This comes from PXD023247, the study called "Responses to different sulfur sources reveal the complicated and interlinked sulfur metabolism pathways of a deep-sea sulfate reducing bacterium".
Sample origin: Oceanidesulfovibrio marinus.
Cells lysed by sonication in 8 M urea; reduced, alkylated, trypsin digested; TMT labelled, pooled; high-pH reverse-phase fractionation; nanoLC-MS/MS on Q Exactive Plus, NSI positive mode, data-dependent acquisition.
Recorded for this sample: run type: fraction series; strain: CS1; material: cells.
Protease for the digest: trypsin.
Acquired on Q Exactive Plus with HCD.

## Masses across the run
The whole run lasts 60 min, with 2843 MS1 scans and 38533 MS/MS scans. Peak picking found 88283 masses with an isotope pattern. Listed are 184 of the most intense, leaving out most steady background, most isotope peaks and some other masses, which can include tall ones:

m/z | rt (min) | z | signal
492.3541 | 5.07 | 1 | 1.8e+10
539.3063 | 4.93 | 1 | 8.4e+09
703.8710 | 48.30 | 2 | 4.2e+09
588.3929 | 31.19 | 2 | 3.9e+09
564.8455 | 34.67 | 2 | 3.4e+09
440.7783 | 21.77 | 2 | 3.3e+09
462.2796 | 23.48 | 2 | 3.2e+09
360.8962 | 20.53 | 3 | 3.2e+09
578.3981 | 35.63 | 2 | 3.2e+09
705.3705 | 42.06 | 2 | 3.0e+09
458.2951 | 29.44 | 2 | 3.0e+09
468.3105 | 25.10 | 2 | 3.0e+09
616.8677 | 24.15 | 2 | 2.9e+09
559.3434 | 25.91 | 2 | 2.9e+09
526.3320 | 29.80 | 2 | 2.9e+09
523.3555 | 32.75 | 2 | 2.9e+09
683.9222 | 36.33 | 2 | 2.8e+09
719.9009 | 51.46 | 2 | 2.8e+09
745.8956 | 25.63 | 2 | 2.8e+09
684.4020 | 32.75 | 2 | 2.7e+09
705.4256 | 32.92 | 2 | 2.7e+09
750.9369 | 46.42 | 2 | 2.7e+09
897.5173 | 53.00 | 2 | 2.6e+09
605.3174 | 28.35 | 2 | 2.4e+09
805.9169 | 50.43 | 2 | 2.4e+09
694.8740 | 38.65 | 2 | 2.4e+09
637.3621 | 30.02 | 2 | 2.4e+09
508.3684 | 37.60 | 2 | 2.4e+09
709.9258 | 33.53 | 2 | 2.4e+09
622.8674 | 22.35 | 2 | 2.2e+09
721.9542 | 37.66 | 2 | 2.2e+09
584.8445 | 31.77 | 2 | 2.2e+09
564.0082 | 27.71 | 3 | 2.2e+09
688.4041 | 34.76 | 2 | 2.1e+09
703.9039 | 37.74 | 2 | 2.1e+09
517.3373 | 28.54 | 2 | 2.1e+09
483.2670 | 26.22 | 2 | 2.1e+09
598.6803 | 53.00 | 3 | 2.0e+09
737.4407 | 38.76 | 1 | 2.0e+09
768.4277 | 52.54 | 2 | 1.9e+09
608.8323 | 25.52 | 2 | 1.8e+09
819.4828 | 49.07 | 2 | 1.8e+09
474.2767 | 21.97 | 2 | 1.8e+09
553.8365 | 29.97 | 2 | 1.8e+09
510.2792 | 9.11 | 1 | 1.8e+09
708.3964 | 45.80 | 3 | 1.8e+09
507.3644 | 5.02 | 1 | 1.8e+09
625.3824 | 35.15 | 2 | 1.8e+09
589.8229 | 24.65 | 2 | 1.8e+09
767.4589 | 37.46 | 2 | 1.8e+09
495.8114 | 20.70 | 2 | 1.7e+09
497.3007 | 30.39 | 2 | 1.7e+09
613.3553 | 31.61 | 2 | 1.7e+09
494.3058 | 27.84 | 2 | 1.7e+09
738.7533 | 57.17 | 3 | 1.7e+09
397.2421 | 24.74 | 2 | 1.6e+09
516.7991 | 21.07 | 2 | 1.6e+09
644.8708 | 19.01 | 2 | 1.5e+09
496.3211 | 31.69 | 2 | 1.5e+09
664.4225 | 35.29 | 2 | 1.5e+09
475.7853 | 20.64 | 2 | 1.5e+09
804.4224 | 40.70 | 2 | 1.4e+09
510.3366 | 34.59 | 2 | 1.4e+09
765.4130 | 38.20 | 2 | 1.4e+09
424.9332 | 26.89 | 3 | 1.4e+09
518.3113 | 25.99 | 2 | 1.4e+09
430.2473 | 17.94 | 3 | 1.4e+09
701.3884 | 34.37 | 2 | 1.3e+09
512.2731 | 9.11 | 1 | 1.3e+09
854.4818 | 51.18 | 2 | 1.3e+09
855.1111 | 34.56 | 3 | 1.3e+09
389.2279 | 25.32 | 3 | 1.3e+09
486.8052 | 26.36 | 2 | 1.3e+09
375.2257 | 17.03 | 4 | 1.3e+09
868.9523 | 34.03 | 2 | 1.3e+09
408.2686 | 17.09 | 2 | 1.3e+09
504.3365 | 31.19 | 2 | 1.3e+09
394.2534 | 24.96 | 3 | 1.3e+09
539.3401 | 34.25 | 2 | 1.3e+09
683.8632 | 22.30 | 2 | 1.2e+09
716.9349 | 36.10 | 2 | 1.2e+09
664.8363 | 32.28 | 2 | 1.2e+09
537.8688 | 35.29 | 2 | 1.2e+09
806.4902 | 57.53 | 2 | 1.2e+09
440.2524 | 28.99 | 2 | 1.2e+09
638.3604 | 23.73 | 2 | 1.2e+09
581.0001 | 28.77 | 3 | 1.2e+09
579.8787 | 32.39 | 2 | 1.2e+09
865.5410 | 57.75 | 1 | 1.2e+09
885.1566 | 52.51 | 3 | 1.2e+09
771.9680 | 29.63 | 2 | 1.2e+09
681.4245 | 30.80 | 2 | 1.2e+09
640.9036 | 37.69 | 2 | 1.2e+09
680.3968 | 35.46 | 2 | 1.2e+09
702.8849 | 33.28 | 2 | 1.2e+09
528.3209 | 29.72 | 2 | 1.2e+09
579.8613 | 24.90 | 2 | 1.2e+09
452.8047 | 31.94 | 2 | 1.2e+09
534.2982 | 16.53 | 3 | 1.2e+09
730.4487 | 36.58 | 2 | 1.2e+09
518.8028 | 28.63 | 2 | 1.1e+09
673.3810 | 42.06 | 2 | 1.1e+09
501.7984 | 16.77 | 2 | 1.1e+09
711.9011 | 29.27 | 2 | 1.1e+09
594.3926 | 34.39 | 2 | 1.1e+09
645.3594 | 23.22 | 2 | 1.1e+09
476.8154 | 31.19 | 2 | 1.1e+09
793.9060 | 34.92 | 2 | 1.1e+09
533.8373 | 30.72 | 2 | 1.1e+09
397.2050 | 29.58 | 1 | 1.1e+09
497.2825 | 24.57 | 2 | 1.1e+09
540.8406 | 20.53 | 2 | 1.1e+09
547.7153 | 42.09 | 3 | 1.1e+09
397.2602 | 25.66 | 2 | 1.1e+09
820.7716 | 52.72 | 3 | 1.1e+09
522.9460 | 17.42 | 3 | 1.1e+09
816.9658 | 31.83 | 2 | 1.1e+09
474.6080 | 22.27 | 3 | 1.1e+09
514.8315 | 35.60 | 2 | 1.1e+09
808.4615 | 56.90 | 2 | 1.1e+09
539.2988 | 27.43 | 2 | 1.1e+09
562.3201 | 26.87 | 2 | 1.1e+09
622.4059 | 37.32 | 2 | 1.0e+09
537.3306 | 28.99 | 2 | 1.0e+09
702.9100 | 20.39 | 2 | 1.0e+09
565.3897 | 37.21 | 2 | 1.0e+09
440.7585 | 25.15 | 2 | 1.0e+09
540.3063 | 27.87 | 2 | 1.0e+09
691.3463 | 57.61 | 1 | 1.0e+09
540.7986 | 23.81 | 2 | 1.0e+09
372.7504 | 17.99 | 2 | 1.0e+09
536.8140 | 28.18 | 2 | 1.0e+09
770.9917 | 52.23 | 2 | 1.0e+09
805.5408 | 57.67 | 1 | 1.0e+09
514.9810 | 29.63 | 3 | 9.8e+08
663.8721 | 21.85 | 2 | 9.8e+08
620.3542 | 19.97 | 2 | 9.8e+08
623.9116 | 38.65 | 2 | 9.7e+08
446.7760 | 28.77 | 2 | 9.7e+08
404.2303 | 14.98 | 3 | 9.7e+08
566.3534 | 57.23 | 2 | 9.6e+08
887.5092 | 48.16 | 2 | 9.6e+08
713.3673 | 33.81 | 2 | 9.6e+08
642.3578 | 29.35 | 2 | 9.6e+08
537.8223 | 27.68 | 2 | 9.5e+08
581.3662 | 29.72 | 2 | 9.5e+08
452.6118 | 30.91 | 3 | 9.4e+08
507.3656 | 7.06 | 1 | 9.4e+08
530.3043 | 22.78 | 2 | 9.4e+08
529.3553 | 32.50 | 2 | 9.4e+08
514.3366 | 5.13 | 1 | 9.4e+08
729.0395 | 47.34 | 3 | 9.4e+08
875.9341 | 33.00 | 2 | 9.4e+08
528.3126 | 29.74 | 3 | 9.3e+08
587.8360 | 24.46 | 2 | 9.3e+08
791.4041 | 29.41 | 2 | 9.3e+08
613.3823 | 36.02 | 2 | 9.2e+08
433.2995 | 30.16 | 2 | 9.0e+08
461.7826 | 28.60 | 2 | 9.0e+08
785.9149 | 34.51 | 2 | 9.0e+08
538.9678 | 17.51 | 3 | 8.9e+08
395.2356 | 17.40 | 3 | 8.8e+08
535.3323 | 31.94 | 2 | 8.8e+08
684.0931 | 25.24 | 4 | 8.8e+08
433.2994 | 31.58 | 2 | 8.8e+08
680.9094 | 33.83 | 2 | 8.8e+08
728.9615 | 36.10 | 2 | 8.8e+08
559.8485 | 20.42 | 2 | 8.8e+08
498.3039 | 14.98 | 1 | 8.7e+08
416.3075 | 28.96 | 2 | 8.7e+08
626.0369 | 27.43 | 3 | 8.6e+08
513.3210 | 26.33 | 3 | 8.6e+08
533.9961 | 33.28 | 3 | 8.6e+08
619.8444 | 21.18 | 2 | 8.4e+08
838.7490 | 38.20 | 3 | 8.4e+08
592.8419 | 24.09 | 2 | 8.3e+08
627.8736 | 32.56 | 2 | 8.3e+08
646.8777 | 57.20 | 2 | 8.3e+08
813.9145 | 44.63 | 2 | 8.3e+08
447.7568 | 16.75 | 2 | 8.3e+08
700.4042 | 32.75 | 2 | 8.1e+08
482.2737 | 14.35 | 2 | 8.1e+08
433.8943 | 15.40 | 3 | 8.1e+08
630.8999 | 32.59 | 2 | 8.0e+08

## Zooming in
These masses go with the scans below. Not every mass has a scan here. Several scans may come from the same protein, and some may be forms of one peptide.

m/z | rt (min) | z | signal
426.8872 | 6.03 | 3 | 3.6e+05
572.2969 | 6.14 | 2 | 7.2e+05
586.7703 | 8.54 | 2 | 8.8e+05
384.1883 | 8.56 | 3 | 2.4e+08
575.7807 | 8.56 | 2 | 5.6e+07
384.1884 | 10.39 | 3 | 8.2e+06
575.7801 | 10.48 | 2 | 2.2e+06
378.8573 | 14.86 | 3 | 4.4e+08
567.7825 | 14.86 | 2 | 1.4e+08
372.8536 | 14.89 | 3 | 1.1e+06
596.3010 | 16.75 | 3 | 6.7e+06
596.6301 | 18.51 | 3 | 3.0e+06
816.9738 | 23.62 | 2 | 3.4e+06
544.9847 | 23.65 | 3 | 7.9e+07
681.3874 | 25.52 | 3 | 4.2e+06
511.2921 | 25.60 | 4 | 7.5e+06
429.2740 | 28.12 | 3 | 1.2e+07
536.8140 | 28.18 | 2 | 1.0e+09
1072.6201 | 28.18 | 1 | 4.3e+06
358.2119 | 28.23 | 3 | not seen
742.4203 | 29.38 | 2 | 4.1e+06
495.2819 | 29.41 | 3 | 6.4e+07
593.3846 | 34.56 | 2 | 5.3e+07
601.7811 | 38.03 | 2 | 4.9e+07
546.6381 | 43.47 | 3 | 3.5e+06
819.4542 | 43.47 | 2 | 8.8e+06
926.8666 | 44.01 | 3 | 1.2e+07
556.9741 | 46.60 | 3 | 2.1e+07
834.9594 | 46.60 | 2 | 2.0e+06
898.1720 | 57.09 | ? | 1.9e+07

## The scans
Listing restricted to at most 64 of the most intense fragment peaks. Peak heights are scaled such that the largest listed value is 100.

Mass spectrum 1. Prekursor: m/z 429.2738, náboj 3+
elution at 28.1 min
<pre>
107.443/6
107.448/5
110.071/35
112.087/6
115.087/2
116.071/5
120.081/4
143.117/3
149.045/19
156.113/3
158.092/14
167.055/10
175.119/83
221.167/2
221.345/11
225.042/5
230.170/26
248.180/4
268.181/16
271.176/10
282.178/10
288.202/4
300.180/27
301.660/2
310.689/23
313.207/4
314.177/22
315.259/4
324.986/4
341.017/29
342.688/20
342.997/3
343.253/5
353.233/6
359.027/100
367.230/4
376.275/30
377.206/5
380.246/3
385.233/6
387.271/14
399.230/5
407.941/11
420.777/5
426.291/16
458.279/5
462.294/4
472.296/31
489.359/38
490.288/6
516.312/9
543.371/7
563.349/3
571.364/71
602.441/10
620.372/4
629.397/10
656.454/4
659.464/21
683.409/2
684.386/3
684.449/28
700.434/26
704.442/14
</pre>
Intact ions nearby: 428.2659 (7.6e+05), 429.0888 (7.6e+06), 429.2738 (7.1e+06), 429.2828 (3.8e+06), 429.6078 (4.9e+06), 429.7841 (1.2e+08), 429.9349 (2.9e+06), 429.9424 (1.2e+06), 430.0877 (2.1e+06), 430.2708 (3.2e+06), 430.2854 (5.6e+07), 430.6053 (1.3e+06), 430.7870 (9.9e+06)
Peak assignments: y2+ at 489.359, imm H at 110.071, y1+ at 376.275, intact tag at 230.170, b3++ at 314.177, y4+ at 659.464, b4++ at 342.688, b2-CH4SO+ at 426.291, parent-CH4SO+++ at 407.941, y3+ at 602.441, b2+ at 490.288, b1+ at 377.206, b5++ at 399.230, b4-CH4SO+ at 620.372, a2+ at 462.294, b3-CH4SO+ at 563.349
Shortlist:
1) (tmt)-M(ox)LHGLLK(tmt), probability 99%

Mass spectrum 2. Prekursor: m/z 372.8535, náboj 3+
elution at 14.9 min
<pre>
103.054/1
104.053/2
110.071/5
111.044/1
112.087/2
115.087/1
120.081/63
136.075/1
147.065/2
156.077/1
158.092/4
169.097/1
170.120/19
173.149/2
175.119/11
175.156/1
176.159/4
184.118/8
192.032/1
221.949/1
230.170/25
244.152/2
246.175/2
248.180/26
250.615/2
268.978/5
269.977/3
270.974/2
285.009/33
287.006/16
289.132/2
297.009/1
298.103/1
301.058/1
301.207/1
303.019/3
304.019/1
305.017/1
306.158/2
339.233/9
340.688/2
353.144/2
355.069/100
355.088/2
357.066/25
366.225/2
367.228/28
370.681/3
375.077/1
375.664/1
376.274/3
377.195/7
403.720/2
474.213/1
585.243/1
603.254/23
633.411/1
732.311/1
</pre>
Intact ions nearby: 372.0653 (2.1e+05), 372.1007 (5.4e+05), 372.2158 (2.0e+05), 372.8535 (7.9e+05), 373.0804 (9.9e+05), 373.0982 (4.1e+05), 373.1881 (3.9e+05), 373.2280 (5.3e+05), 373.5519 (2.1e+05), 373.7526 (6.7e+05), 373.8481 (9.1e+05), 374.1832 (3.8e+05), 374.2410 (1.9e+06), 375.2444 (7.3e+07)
Peak assignments: imm F at 120.081, b1+ at 367.228, intact tag at 230.170, y5+ at 603.254, y1+ at 175.119, a1+ at 339.233, b1++ at 184.118, y3+ at 377.195, imm H at 110.071, y1-NH3+ at 158.092, b4++ at 370.681, y2-NH3+ at 289.132, y2+ at 306.158, imm M at 104.053, imm R-NH3 at 112.087, y4+ at 474.213, y5-H2O+ at 585.243, y6++ at 375.664, y6-H2O+ at 732.311, internal-ED(-h2o)A at 298.103
Shortlist:
1) (tmt)-HFED(-h2o)AMR, probability 75%
2) (tmt)-HFE(-h2o)DAMR, probability 10%
Too few site-determining ions to place the modification firmly.

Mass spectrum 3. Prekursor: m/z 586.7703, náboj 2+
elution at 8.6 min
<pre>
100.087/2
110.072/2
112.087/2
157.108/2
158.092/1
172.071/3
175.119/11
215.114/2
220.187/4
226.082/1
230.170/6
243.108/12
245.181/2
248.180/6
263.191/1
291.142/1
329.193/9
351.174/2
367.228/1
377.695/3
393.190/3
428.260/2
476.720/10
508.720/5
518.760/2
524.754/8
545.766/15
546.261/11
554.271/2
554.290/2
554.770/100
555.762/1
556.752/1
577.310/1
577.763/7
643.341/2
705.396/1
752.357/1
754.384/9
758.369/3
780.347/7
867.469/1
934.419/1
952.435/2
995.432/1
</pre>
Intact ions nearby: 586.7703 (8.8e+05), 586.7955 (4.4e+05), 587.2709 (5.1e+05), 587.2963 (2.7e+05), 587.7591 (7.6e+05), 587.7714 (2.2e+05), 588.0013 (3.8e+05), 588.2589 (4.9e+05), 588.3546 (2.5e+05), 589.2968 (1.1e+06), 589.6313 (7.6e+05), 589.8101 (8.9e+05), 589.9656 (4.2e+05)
Peak assignments: parent-CH4SO++ at 554.770, y1+ at 175.119, y3-CH4SO+ at 329.193, b4+ at 780.347, parent-H2O++ at 577.763, intact tag at 230.170, y3+ at 393.190, y1-H2O+ at 157.108, imm R-NH3 at 112.087, imm H at 110.072, b3+ at 643.341, y1-NH3+ at 158.092, a4+ at 752.357, b1+ at 367.228, b6-CH4SO+ at 934.419
Shortlist:
1) (tmt)-HFEDAM(ox)R and a sodium ion in place of a proton (+21.982 Da), position not fixed by the fragments, probability 40%
2) none of these, probability 60%

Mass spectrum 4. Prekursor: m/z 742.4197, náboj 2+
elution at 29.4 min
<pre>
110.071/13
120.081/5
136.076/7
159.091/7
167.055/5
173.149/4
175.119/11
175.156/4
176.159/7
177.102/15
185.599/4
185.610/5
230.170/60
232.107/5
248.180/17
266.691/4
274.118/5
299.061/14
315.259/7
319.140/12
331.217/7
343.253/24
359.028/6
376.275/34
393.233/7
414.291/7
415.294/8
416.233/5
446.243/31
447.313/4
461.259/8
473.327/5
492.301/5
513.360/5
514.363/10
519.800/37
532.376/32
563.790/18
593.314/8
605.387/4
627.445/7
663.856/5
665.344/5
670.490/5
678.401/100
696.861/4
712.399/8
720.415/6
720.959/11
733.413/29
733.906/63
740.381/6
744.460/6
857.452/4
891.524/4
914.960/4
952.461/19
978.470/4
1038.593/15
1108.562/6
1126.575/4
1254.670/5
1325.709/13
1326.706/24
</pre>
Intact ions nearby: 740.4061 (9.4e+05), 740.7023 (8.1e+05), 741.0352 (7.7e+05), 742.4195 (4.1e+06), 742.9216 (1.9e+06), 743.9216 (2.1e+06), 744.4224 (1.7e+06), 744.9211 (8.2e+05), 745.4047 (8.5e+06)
Peak assignments: parent-NH3++ at 733.906, intact tag at 230.170, y6++ at 519.800, y1+ at 376.275, y2+ at 532.376, b2+ at 446.243, parent-H2O++ at 733.413, b6+ at 952.461, y6+ at 1038.593, y2-H2O+ at 514.363, b3+ at 593.314, b1+ at 331.217, b4+ at 740.381, y4+ at 744.460, b7+ at 1108.562, imm F at 120.081, y5+ at 891.524
Shortlist:
1) (tmt)-TDFFPDRK(tmt), probability 99%

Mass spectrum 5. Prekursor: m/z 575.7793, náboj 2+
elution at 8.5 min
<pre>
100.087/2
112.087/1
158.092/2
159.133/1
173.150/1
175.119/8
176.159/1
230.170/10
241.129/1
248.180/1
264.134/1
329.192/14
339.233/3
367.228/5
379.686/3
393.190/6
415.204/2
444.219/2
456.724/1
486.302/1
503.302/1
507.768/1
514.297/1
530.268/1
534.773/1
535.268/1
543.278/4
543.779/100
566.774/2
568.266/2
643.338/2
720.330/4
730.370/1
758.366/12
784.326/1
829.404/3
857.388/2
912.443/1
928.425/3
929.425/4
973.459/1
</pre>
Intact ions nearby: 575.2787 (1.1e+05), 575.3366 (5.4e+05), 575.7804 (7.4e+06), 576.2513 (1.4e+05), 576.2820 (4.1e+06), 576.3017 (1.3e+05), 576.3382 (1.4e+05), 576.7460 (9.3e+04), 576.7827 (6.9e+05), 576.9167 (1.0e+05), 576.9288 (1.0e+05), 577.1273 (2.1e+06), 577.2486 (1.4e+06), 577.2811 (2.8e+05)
Peak assignments: parent-CH4SO++ at 543.779, y3-CH4SO+ at 329.192, b4+ at 758.366, intact tag at 230.170, y1+ at 175.119, y3+ at 393.190, b1+ at 367.228, y6-CH4SO+ at 720.330, a1+ at 339.233, b4++ at 379.686, b5+ at 829.404, b3+ at 643.338, y1-NH3+ at 158.092, parent-H2O++ at 566.774, y4-CH4SO+ at 444.219, b5++ at 415.204, a4+ at 730.370, b2+ at 514.297, b6-CH4SO+ at 912.443, imm R-NH3 at 112.087, a2+ at 486.302, y6+ at 784.326
Shortlist:
1) (tmt)-HFEDAM(ox)R, probability 99%

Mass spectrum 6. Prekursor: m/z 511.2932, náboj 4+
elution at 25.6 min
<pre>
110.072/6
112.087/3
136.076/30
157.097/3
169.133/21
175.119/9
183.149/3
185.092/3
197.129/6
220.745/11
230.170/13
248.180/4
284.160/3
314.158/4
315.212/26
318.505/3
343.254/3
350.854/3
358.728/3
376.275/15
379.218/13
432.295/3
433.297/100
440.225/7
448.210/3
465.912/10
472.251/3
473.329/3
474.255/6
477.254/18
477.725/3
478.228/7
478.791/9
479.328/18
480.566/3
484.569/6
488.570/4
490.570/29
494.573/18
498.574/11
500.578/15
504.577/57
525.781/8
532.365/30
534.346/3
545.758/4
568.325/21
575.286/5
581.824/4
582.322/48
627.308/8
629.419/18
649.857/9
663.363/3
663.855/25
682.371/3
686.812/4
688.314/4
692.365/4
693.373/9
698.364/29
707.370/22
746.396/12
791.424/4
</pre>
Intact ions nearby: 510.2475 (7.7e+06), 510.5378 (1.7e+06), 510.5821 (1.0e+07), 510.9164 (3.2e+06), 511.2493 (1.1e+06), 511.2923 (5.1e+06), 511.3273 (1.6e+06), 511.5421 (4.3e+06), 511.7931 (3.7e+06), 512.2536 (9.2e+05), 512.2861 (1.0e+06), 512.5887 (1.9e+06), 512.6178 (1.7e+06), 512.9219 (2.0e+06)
Peak assignments: y2+ at 433.297, b8++ at 582.322, y3+ at 532.365, imm Y at 136.076, b10-H2O++ at 698.364, y4++ at 315.212, b9++ at 663.855, b10++ at 707.370, internal-PV-CO at 169.133, y4+ at 629.419, b6++ at 477.254, y1+ at 376.275, intact tag at 230.170, b7++ at 525.781, internal-PV at 197.129, imm H at 110.072, b1+ at 343.254, internal-SP at 185.092, b4+ at 682.371, imm R-NH3 at 112.087, internal-VG at 157.097, y5++ at 358.728, b6+++ at 318.505, b7+++ at 350.854, internal-SPV at 284.160
Shortlist:
1) (tmt)-LSHDRDPIYSPVGK(tmt), probability 99%

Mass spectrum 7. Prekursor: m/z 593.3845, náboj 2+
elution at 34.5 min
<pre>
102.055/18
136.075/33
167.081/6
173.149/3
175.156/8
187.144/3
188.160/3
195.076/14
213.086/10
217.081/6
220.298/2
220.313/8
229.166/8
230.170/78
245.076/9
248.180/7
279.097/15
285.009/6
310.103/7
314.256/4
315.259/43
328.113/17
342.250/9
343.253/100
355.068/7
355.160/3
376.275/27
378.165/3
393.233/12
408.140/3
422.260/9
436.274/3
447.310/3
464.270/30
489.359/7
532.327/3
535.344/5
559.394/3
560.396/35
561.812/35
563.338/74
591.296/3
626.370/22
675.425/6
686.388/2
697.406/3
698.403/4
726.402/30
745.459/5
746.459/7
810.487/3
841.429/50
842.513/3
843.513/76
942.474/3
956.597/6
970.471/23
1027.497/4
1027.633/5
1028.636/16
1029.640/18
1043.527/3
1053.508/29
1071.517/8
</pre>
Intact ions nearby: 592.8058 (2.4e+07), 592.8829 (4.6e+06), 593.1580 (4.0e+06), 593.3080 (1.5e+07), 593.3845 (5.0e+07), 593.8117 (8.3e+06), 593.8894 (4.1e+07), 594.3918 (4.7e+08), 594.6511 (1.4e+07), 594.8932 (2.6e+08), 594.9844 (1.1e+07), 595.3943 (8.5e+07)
Peak assignments: b1+ at 343.253, intact tag at 230.170, y6+ at 843.513, a1+ at 315.259, y3+ at 560.396, y1+ at 376.275, b4+ at 626.370, y6++ at 422.260, y5+ at 746.459, y2+ at 489.359, y4+ at 675.425, b5+ at 697.406, b6+ at 810.487, internal-PADA at 355.160
Shortlist:
1) (tmt)-LPADALK(tmt), probability 99%

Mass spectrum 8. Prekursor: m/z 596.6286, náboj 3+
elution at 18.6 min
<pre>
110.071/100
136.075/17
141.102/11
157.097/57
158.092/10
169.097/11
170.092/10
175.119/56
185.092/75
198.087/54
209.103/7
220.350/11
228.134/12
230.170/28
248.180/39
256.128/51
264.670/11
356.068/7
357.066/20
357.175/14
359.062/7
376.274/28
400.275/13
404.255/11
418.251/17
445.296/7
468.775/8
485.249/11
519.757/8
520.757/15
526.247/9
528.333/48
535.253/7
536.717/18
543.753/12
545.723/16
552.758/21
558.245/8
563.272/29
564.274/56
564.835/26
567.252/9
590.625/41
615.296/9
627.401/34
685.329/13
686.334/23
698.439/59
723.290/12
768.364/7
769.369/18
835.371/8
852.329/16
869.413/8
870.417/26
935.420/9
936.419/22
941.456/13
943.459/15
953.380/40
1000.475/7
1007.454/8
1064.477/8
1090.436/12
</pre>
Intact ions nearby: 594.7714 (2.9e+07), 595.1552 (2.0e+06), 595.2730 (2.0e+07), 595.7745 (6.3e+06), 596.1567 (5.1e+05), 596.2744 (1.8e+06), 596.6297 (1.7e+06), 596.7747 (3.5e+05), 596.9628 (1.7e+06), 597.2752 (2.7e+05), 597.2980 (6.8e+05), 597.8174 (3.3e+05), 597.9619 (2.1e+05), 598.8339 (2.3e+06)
Peak assignments: imm H at 110.071, b5+ at 698.439, y1+ at 175.119, b3+ at 528.333, parent-H2O+++ at 590.625, y7+ at 953.380, b4+ at 627.401, intact tag at 230.170, y8-H2O++ at 536.717, b6++ at 418.251, y6+ at 852.329, y8++ at 545.723, b2+ at 400.275, y8+ at 1090.436, y5+ at 723.290, y1-NH3+ at 158.092, b7++ at 468.775
Shortlist:
1) (tmt)-AVQVAHTEC(cam)N(deam)LC(cam)R, probability 95%

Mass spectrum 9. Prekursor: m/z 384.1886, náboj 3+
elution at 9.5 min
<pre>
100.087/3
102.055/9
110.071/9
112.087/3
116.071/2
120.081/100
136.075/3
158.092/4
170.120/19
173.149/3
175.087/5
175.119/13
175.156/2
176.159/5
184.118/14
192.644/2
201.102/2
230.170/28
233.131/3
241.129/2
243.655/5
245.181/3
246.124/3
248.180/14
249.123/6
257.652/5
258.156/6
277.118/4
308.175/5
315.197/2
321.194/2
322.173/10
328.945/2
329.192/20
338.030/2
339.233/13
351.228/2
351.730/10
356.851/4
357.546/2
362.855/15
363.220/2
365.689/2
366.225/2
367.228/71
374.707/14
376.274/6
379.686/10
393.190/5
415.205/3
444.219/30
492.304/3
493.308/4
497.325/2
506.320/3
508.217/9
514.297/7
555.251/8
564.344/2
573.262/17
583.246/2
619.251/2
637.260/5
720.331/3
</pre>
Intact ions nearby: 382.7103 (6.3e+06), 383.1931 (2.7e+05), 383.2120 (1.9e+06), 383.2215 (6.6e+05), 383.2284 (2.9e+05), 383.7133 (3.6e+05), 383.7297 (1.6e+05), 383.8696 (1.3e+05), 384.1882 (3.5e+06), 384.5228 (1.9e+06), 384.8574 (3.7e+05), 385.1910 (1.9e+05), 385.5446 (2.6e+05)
Same neutral mass as scan 5, in a different charge state. The peaks in common include that scan's b1+, b2+, b4++, b5++, y1+ and y3+.
Peak assignments: imm F at 120.081, b1+ at 367.228, y4-CH4SO+ at 444.219, intact tag at 230.170, y3-CH4SO+ at 329.192, y5-CH4SO+ at 573.262, parent-CH4SO+++ at 362.855, b1++ at 184.118, y1+ at 175.119, a1+ at 339.233, b3++ at 322.173, b4++ at 379.686, imm H at 110.071, imm E at 102.055, y4+ at 508.217, b2+ at 514.297, y2-CH4SO+ at 258.156, internal-FE-CO at 249.123, y5+ at 637.260, b2++ at 257.652, y3+ at 393.190, internal-FE at 277.118, y1-NH3+ at 158.092, y6-CH4SO+ at 720.331, b5++ at 415.205, imm R-NH3 at 112.087, y5-H2O+ at 619.251
Shortlist:
1) (tmt)-HFEDAM(ox)R, probability 99%

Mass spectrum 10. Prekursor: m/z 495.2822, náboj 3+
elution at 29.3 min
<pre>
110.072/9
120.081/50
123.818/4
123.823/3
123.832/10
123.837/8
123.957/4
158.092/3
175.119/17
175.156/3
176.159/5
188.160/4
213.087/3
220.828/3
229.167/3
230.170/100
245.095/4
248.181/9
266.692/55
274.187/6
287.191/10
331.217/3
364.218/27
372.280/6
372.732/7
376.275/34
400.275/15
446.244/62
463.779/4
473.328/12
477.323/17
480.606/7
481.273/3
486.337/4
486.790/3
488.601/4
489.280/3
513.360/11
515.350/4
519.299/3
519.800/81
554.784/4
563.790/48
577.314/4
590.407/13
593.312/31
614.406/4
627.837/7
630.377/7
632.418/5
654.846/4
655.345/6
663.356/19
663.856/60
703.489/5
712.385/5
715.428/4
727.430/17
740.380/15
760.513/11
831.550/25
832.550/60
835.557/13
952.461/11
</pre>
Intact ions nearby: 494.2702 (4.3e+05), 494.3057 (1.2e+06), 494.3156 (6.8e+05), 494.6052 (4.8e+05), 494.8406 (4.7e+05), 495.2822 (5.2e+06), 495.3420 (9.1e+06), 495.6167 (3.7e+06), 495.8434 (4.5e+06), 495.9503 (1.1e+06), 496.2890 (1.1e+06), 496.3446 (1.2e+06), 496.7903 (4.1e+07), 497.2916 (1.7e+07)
Same neutral mass as scan 4, at another charge and at about the same time. Recurring here: scan 4's b1+, b2+, b3+, b4+, b6+, y1+ and y6++.
Peak assignments: intact tag at 230.170, y6++ at 519.800, b2+ at 446.244, y2++ at 266.692, imm F at 120.081, y1+ at 376.275, b3+ at 593.312, y4-NH3++ at 364.218, y4-NH3+ at 727.430, b4+ at 740.380, b6+ at 952.461, y3-NH3+ at 630.377, y4++ at 372.732, a4+ at 712.385, y2-NH3+ at 515.350, b7++ at 554.784, y7++ at 577.314, parent-H2O+++ at 489.280, b1+ at 331.217, internal-PD at 213.087
Shortlist:
1) (tmt)-TDFFPDRK(tmt), probability 99%

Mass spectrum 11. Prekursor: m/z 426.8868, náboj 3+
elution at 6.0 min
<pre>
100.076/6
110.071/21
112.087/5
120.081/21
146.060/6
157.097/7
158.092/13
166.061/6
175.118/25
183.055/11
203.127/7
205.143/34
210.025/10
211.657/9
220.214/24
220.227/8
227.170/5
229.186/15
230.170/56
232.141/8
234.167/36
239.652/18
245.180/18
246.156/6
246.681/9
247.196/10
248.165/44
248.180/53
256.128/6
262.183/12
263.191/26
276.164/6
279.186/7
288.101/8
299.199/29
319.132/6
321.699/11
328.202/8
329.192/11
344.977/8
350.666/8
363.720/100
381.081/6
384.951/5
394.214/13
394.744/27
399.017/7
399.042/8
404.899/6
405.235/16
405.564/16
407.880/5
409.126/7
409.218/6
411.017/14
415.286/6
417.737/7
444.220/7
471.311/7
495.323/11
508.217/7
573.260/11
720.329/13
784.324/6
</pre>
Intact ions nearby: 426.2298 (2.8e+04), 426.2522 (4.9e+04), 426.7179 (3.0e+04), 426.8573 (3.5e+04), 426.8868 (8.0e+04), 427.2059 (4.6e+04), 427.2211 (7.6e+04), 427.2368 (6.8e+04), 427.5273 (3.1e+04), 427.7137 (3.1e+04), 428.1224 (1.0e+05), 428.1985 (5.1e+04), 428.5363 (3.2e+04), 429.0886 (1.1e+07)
Peak assignments: none
Shortlist: no peptide assigned

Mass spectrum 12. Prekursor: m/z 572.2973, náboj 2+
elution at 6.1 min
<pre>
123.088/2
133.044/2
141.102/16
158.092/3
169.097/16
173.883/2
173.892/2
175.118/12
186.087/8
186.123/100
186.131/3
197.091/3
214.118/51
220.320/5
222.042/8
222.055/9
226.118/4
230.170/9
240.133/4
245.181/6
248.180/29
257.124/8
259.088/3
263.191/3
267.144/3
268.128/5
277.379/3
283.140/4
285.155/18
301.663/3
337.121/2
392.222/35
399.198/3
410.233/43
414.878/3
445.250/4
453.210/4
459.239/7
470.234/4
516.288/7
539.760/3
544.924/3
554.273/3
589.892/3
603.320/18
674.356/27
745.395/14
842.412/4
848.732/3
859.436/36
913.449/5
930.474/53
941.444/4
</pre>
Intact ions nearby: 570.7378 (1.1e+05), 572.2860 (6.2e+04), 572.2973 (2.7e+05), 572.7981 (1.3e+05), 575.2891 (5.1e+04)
Peak assignments: a2+ at 186.123, y10+ at 930.474, b2+ at 214.118, y9+ at 859.436, y7+ at 674.356, y6+ at 603.320, b3+ at 285.155, y8+ at 745.395, y1+ at 175.118, internal-AN at 186.087, internal-ANA at 257.124, y5+ at 516.288, y10-NH3+ at 913.449, b3-NH3+ at 268.128, b5-NH3+ at 453.210, b5+ at 470.234, y4+ at 445.250, y9-NH3+ at 842.412, b3-H2O+ at 267.144, y1-NH3+ at 158.092, b4+ at 399.198, b2-NH3+ at 197.091
Shortlist:
1) NVANAASAQAAR, probability 99%

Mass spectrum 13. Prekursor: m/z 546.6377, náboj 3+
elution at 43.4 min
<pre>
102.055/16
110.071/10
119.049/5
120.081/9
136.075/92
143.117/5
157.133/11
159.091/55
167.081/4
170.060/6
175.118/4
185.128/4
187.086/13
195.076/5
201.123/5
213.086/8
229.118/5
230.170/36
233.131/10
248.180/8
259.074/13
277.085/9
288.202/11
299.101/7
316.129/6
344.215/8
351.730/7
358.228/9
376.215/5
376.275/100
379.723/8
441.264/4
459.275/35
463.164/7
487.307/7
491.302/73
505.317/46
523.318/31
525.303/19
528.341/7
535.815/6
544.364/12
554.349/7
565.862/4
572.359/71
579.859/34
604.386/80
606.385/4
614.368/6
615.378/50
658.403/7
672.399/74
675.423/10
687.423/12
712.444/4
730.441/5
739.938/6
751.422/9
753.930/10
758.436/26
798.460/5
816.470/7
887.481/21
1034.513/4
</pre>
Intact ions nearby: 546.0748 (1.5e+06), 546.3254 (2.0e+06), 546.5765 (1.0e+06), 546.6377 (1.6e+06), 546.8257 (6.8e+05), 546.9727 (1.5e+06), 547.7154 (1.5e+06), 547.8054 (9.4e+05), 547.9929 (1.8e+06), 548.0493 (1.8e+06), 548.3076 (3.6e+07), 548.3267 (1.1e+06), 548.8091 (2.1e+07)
Peak assignments: y1+ at 376.275, y3+ at 604.386, y2+ at 491.302, b3+ at 572.359, imm W at 159.091, intact tag at 230.170, b2+ at 459.275, b4+ at 758.436, b5+ at 887.481, parent-CH4SO+++ at 525.303, imm E at 102.055, internal-EM(ox)-H2O at 259.074, y4-CH4SO+ at 687.423, a3+ at 544.364, b1+ at 358.228, y4+ at 751.422, internal-EM(ox) at 277.085, y4-CH4SO++ at 344.215, b3-H2O+ at 554.349, y5-CH4SO+ at 816.470, internal-WEM(ox) at 463.164, internal-WE at 316.129, a4+ at 730.441, internal-LD-CO at 201.123, internal-LD at 229.118, y4++ at 376.215, b6+ at 1034.513, b2-H2O+ at 441.264
Shortlist:
1) (tmt)-QTIWEM(ox)LDK(tmt), probability 99%

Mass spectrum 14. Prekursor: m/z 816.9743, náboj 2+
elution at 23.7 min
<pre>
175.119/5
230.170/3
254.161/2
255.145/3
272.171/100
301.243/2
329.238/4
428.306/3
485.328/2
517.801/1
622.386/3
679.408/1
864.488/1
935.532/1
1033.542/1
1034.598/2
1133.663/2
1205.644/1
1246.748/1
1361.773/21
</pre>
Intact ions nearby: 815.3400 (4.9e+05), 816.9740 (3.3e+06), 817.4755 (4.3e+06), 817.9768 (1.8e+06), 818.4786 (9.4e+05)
Peak assignments: y2+ at 272.171, b12+ at 1361.773, y1+ at 175.119, b1+ at 329.238, b2+ at 428.306, intact tag at 230.170, y2-NH3+ at 255.145, b4+ at 622.386, b9+ at 1034.598, a1+ at 301.243, b10+ at 1133.663, b3+ at 485.328, y2-H2O+ at 254.161, y12+ at 1205.644, b8+ at 935.532, b5+ at 679.408, b7+ at 864.488, b9++ at 517.801, b11+ at 1246.748
Shortlist:
1) (tmt)-VVGHGGQAVVIDPR, probability 99%

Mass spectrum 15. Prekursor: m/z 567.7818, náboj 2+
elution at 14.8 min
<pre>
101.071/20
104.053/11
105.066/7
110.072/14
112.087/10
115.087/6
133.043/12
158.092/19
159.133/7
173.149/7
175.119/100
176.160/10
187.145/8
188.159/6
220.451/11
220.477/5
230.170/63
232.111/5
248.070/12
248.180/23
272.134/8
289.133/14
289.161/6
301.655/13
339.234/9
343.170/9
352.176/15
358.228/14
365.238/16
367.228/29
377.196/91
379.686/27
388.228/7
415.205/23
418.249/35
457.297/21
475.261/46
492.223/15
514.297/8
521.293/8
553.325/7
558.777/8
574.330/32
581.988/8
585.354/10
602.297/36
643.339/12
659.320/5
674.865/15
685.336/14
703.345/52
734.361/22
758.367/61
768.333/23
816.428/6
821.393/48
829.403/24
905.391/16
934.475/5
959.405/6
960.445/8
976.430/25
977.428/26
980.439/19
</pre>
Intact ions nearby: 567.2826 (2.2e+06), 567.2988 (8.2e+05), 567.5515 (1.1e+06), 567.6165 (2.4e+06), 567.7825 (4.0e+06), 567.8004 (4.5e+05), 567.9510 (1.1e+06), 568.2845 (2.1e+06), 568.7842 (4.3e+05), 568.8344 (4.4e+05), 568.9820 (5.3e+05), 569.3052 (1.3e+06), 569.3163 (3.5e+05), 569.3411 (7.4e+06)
Compared with scan 9, this peptide measures about 15.99 Da lighter. Shared peaks include that scan's b1+, b2+, b4++, b5++ and y1+. Shifted by that mass: that scan's y3+ to 377.196, y4+ to 492.223.
Peak assignments: y1+ at 175.119, y3+ at 377.196, intact tag at 230.170, b4+ at 758.367, b1+ at 367.228, b4++ at 379.686, b5+ at 829.403, y6+ at 768.333, b5++ at 415.205, y1-NH3+ at 158.092, y4+ at 492.223, y2-NH3+ at 289.133, imm H at 110.072, b3+ at 643.339, imm M at 104.053, imm R-NH3 at 112.087, a1+ at 339.234, b6+ at 960.445, b2+ at 514.297, parent-H2O++ at 558.777
Shortlist:
1) (tmt)-HFEDAMR, probability 99%

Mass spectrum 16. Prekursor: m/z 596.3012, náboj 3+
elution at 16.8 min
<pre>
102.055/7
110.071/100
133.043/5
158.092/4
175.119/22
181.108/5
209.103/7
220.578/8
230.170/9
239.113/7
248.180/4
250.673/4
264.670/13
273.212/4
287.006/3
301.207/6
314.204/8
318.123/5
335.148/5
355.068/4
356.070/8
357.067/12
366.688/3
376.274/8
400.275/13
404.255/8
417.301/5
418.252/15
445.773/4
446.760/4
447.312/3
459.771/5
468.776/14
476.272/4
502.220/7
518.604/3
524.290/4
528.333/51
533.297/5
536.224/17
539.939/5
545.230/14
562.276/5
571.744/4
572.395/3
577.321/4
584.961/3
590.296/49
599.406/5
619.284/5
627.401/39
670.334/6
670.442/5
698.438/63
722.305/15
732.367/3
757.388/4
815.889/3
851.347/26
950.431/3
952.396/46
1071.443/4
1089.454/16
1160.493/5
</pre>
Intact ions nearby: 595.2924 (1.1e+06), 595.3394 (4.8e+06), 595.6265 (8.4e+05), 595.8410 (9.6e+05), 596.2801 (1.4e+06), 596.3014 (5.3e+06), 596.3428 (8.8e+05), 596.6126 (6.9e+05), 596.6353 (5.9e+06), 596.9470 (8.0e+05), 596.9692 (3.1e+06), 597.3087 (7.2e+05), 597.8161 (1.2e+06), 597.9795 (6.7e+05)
Compared with scan 8, this peptide measures about 0.98 Da lighter. Recurring here: scan 8's b2+, b3+, b4+, b5+, b6++, b7++ and y1+. Shifted by that mass, divided by the ion's charge: that scan's y5+ to 722.305, y6+ to 851.347, y7+ to 952.396, y8+ to 1089.454, y8++ to 545.230.
Peak assignments: imm H at 110.071, b5+ at 698.438, b3+ at 528.333, parent-H2O+++ at 590.296, y7+ at 952.396, b4+ at 627.401, y6+ at 851.347, y1+ at 175.119, y8-H2O++ at 536.224, y8+ at 1089.454, y5+ at 722.305, b6++ at 418.252, y8++ at 545.230, b7++ at 468.776, b2+ at 400.275, intact tag at 230.170, imm E at 102.055, internal-AH at 209.103, internal-HT at 239.113, b1+ at 301.207, b10++ at 670.334, y2-NH3+ at 318.123, a4+ at 599.406, b7-H2O++ at 459.771, y2+ at 335.148, imm C(cam) at 133.043, internal-AH-CO at 181.108, y4+ at 562.276, a5+ at 670.442, y9+ at 1160.493, b8++ at 533.297, y1-NH3+ at 158.092, b8-H2O++ at 524.290, y8-H2O+ at 1071.443, a1+ at 273.212, y9-H2O++ at 571.744
Shortlist:
1) (tmt)-AVQVAHTEC(cam)NLC(cam)R, probability 99%

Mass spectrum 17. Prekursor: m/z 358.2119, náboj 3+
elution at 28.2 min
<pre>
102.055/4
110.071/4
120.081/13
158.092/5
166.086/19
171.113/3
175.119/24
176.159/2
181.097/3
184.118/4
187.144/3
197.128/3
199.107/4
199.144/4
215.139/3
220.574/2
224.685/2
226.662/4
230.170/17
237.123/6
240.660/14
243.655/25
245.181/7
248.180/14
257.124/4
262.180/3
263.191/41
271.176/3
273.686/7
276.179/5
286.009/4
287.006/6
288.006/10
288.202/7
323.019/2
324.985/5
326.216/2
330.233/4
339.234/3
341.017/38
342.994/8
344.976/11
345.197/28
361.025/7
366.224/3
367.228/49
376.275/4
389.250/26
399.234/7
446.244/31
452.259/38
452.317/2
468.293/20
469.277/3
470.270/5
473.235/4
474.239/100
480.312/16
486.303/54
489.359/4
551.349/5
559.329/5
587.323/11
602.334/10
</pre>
Peak assignments: b2+ at 474.239, y4+ at 486.303, a2+ at 446.244, b1+ at 345.197, y3+ at 389.250, y4++ at 243.655, y1+ at 175.119, y4-H2O+ at 468.293, intact tag at 230.170, b3+ at 587.323, y2+ at 288.202, a3+ at 559.329, y1-NH3+ at 158.092, imm E at 102.055, internal-PT at 199.107, internal-PT-CO at 171.113, internal-PT-H2O at 181.097, y4-NH3+ at 469.277, internal-TL-CO at 187.144, internal-TL at 215.139, internal-TL-H2O at 197.128, y2-NH3+ at 271.176
Shortlist:
1) (tmt)-DELPTLR, probability 98%

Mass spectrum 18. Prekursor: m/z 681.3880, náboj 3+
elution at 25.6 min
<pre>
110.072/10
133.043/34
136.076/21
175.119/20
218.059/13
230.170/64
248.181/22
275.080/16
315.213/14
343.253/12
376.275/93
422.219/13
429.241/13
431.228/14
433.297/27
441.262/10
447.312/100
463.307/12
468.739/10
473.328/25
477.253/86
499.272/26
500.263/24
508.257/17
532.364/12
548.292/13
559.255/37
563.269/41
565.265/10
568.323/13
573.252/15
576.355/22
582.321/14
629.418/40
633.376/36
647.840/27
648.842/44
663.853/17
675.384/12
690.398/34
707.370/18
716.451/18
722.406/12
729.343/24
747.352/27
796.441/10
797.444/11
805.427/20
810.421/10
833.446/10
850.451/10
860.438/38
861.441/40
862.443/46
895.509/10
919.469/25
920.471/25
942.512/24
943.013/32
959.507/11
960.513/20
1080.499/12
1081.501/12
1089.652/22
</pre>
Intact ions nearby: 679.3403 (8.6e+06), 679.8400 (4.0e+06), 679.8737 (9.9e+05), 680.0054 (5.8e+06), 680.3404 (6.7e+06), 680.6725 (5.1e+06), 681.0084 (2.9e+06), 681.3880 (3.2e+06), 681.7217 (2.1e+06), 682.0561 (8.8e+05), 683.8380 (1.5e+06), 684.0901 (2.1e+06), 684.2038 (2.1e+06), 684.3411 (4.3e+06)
Same neutral mass as scan 6, in a different charge state and at about the same time. The peaks in common include that scan's b8++, b9++, b10++, y1+, y2+, y3+, y4+ and y4++.
Peak assignments: y1+ at 376.275, b6++ at 477.253, intact tag at 230.170, y4+ at 629.418, y2+ at 433.297, y8+ at 1089.652, imm Y at 136.076, b12++ at 805.427, y5+ at 716.451, b10++ at 707.370, b9++ at 663.853, b8++ at 582.321, y4++ at 315.213, b1+ at 343.253, parent-H2O+++ at 675.384, y3+ at 532.364, y13++ at 850.451, b6-NH3++ at 468.739, imm H at 110.072
Shortlist:
1) (tmt)-LSHDRDPIYSPVGK(tmt), probability 99%

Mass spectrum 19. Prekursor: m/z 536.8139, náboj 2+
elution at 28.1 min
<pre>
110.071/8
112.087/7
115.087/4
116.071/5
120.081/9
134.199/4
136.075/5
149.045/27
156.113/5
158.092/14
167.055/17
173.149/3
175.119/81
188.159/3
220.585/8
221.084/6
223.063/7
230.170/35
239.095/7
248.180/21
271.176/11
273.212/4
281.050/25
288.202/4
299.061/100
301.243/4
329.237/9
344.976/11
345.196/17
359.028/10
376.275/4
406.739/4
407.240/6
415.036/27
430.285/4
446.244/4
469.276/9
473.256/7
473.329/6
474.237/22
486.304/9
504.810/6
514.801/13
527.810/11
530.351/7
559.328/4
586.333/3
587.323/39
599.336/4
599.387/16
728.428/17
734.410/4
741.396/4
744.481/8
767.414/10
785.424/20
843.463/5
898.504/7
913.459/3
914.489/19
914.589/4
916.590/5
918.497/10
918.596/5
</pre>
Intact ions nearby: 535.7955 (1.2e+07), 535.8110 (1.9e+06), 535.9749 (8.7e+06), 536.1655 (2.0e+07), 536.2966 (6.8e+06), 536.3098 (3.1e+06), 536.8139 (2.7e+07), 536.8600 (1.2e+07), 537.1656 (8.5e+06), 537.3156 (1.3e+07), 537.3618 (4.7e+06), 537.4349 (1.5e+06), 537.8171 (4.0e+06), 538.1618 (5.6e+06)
Same neutral mass as scan 17, at another charge and at about the same time. Recurring here: scan 17's b1+, b2+, b3+, y1+, y2+ and y4+.
Peak assignments: y1+ at 175.119, b3+ at 587.323, intact tag at 230.170, b2+ at 474.237, b5+ at 785.424, y6+ at 728.428, b1+ at 345.196, y5+ at 599.387, y1-NH3+ at 158.092, y2-NH3+ at 271.176, parent-H2O++ at 527.810, b5-H2O+ at 767.414, y4-NH3+ at 469.276, y4+ at 486.304, imm R-NH3 at 112.087, b6+ at 898.504, a2+ at 446.244, y2+ at 288.202, a3+ at 559.328
Shortlist:
1) (tmt)-DELPTLR, probability 99%

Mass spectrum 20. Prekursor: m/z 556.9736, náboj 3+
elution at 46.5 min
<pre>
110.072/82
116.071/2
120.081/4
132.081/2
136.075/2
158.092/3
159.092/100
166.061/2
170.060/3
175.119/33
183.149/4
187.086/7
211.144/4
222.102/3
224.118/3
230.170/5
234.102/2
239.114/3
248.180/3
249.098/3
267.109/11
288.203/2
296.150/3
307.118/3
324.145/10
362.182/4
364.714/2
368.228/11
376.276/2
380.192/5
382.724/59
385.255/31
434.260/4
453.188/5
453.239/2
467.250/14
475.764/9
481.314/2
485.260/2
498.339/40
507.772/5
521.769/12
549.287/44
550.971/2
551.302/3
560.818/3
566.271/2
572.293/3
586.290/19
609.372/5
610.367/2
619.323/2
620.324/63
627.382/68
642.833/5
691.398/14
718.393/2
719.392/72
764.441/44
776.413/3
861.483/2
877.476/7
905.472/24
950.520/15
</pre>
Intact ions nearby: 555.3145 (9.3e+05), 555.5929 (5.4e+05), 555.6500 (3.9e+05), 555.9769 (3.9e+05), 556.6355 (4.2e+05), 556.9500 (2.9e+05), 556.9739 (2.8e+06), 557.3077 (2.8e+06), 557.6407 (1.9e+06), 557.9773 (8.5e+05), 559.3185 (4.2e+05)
Peak assignments: imm W at 159.092, imm H at 110.072, b5+ at 719.392, y5+ at 627.382, b4+ at 620.324, y6++ at 382.724, b3+ at 549.287, y6+ at 764.441, y4+ at 498.339, y1+ at 175.119, y3+ at 385.255, b6+ at 905.472, b8++ at 586.290, y7+ at 950.520, a5+ at 691.398, y7-NH3++ at 467.250, b7++ at 521.769, internal-HE at 267.109, y3-NH3+ at 368.228, internal-WH at 324.145, y7++ at 475.764, a6+ at 877.476, b9++ at 642.833, intact tag at 230.170, y5-H2O+ at 609.372, internal-WHE at 453.188, internal-HEI at 380.192, internal-HEI-H2O at 362.182, imm F at 120.081, internal-IP at 211.144, internal-IP-CO at 183.149, b2+ at 434.260, y1-NH3+ at 158.092, internal-WH-CO at 296.150, y9++ at 560.818, parent-NH3+++ at 551.302, internal-HE-H2O at 249.098, internal-HE-CO at 239.114, parent-H2O+++ at 550.971, y2+ at 288.203, y4-NH3+ at 481.314, internal-WHEI at 566.271
Shortlist:
1) (tmt)-GFDAVWHEIPIR, probability 99%

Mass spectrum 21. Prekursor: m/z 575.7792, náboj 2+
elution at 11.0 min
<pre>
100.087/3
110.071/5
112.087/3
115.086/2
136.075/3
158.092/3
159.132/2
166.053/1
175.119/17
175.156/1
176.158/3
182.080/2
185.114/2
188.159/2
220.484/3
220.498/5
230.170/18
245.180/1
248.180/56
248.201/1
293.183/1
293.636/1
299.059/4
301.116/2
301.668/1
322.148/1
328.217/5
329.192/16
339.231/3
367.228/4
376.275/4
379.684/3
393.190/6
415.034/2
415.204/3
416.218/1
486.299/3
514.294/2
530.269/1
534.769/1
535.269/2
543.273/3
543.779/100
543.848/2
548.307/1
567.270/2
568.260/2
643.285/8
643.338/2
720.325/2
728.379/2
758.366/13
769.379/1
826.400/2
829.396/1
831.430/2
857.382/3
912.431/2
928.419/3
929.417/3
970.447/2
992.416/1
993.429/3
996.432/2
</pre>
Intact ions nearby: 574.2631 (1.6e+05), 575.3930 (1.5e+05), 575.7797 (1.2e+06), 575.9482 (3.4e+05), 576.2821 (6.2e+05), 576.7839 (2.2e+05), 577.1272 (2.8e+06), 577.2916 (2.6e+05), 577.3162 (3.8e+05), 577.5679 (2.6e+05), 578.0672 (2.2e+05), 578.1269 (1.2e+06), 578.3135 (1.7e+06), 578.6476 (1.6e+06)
The same neutral mass as scan 9, in a different charge state. Shared peaks include that scan's b1+, b2+, b4++, b5++, y1+ and y3+.
Peak assignments: parent-CH4SO++ at 543.779, intact tag at 230.170, y1+ at 175.119, y3-CH4SO+ at 329.192, b4+ at 758.366, y3+ at 393.190, imm H at 110.071, b1+ at 367.228, b4++ at 379.684, y1-NH3+ at 158.092, a1+ at 339.231, imm R-NH3 at 112.087, b5++ at 415.204, a2+ at 486.299, y6-CH4SO+ at 720.325, b3+ at 643.338, b2+ at 514.294, b6-CH4SO+ at 912.431, parent-NH3++ at 567.270, b5+ at 829.396, y2+ at 322.148
Shortlist:
1) (tmt)-HFEDAM(ox)R, probability 99%

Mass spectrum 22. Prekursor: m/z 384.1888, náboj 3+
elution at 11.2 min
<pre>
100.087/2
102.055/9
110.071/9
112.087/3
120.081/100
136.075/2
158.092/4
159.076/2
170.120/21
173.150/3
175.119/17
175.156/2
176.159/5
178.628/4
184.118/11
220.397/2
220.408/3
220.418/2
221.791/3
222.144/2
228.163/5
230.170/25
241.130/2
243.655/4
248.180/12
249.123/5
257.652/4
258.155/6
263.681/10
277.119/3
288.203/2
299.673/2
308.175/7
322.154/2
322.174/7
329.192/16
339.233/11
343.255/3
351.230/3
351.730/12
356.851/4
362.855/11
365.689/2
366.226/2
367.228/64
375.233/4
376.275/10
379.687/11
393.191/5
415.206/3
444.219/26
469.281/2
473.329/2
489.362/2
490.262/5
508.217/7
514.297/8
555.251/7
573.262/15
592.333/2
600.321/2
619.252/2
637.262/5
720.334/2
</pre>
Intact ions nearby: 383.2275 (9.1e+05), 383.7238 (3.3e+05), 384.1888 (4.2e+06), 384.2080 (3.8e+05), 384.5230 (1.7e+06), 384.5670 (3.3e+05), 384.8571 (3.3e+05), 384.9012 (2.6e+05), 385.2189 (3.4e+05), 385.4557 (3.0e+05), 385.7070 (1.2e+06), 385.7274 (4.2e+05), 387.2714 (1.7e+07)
The same neutral mass as scan 5, at another charge, but 3 min later. Shared peaks include scan 5's b1+, b2+, b4++, b5++, y1+ and y3+.
Peak assignments: imm F at 120.081, b1+ at 367.228, y4-CH4SO+ at 444.219, intact tag at 230.170, y1+ at 175.119, y3-CH4SO+ at 329.192, y5-CH4SO+ at 573.262, a1+ at 339.233, b1++ at 184.118, b4++ at 379.687, parent-CH4SO+++ at 362.855, imm E at 102.055, imm H at 110.071, b2+ at 514.297, y4+ at 508.217, b3++ at 322.174, y2-CH4SO+ at 258.155, y3+ at 393.191, y5+ at 637.262, internal-FE-CO at 249.123, y1-NH3+ at 158.092, b2++ at 257.652, internal-FE at 277.119, b5++ at 415.206, imm R-NH3 at 112.087, y6-CH4SO+ at 720.334, y5-H2O+ at 619.252, y2+ at 322.154
Shortlist:
1) (tmt)-HFEDAM(ox)R, probability 99%

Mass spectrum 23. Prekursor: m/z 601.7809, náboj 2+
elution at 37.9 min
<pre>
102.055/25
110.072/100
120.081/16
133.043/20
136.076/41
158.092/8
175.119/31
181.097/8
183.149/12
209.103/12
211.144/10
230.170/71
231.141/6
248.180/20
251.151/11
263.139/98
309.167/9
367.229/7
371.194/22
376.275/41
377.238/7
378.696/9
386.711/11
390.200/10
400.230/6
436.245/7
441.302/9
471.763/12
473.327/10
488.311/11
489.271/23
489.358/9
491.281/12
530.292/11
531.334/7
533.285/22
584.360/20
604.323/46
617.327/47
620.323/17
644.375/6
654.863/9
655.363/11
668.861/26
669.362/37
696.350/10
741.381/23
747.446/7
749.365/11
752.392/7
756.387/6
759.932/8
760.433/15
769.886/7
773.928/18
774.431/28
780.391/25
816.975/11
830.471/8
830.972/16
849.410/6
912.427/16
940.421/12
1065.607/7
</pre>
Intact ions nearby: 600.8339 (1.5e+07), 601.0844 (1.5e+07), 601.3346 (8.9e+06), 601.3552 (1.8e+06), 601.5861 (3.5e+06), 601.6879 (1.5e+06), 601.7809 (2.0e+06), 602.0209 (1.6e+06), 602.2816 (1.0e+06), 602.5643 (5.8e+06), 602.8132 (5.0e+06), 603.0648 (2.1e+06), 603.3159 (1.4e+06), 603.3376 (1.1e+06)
Peak assignments: y2+ at 263.139, intact tag at 230.170, b3+ at 617.327, imm Y at 136.076, b4+ at 780.391, b2+ at 489.271, imm C(cam) at 133.043, a5+ at 912.427, imm F at 120.081, b5+ at 940.421, b1+ at 390.200, a4+ at 752.392
Shortlist:
1) (tmt)-C(cam)VQYC(cam)PF, probability 95%

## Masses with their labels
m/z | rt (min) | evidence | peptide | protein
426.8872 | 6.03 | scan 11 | not assigned | -
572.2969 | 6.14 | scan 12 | NVANAASAQAAR | Rubrerythrin (A0ABX6NIU7)
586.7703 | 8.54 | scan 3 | (tmt)-HFEDAM(ox)R plus a sodium ion in place of a proton (+21.982 Da), site not determined (only a guess) | (Fe-S)-binding protein (A0A6P1ZGE9), if the peptide is right
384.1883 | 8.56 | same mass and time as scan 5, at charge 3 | (tmt)-HFEDAM(ox)R | (Fe-S)-binding protein (A0A6P1ZGE9)
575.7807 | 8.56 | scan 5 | (tmt)-HFEDAM(ox)R | (Fe-S)-binding protein (A0A6P1ZGE9)
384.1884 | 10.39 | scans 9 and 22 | (tmt)-HFEDAM(ox)R | (Fe-S)-binding protein (A0A6P1ZGE9)
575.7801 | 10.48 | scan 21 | (tmt)-HFEDAM(ox)R | (Fe-S)-binding protein (A0A6P1ZGE9)
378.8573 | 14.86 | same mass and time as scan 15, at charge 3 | (tmt)-HFEDAMR | (Fe-S)-binding protein (A0A6P1ZGE9)
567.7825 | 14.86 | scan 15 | (tmt)-HFEDAMR | (Fe-S)-binding protein (A0A6P1ZGE9)
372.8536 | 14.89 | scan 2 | (tmt)-HFED(-h2o)AMR (site uncertain) | (Fe-S)-binding protein (A0A6P1ZGE9)
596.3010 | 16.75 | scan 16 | (tmt)-AVQVAHTEC(cam)NLC(cam)R | (Fe-S)-binding protein (A0A6P1ZGE9)
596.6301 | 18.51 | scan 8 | (tmt)-AVQVAHTEC(cam)N(deam)LC(cam)R | (Fe-S)-binding protein (A0A6P1ZGE9)
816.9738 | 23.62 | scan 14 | (tmt)-VVGHGGQAVVIDPR | MBL fold metallo-hydrolase (A0ABX6NMV6)
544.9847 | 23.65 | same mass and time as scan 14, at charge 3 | (tmt)-VVGHGGQAVVIDPR | MBL fold metallo-hydrolase (A0ABX6NMV6)
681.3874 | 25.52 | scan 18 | (tmt)-LSHDRDPIYSPVGK(tmt) | (Fe-S)-binding protein (A0A6P1ZGE9)
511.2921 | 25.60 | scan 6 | (tmt)-LSHDRDPIYSPVGK(tmt) | (Fe-S)-binding protein (A0A6P1ZGE9)
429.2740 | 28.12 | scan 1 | (tmt)-M(ox)LHGLLK(tmt) | Rubrerythrin (A0ABX6NIU7)
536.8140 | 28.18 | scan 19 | (tmt)-DELPTLR | (Fe-S)-binding protein (A0A6P1ZGE9)
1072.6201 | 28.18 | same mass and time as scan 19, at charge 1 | (tmt)-DELPTLR | (Fe-S)-binding protein (A0A6P1ZGE9)
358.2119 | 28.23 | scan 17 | (tmt)-DELPTLR | (Fe-S)-binding protein (A0A6P1ZGE9)
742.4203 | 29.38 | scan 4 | (tmt)-TDFFPDRK(tmt) | MBL fold metallo-hydrolase (A0ABX6NMV6)
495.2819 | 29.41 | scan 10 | (tmt)-TDFFPDRK(tmt) | MBL fold metallo-hydrolase (A0ABX6NMV6)
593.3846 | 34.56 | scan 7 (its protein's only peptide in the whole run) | (tmt)-LPADALK(tmt) | Aliphatic sulfonate ABC transporter (A0A6P1ZJ64) (rests on one peptide)
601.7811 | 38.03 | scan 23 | (tmt)-C(cam)VQYC(cam)PF | (Fe-S)-binding protein (A0A6P1ZGE9)
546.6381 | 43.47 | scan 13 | (tmt)-QTIWEM(ox)LDK(tmt) | (Fe-S)-binding protein (A0A6P1ZGE9)
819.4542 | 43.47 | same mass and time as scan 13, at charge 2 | (tmt)-QTIWEM(ox)LDK(tmt) | (Fe-S)-binding protein (A0A6P1ZGE9)
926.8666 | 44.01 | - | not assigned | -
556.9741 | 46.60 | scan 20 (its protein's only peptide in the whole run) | (tmt)-GFDAVWHEIPIR | Mechanosensitive ion channel family protein (A0A6P1ZJP4) (rests on one peptide)
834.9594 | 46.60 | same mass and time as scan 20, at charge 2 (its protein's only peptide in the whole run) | (tmt)-GFDAVWHEIPIR | Mechanosensitive ion channel family protein (A0A6P1ZJP4) (rests on one peptide)
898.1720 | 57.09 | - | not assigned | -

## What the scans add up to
- Scans 1 and 12: 2 peptides of Rubrerythrin (E8L03_07160, A0ABX6NIU7). These scans cover residues 26-37 and 150-156 of its 157 residues.
- Scans 2, 5, 6, 8, 9, 13, 15, 16, 17, 18, 19, 21, 22 and 23: 6 peptides of (Fe-S)-binding protein (DQK91_09065, A0A6P1ZGE9). These scans cover residues 74-87, 90-98, 110-122, 124-130, 189-195 and 265-271 of its 451 residues. Scan 3 may belong here too.
- Scans 4, 10 and 14: 2 peptides of MBL fold metallo-hydrolase (E8L03_16055, A0ABX6NMV6). These scans cover residues 17-30 and 144-151 of its 456 residues.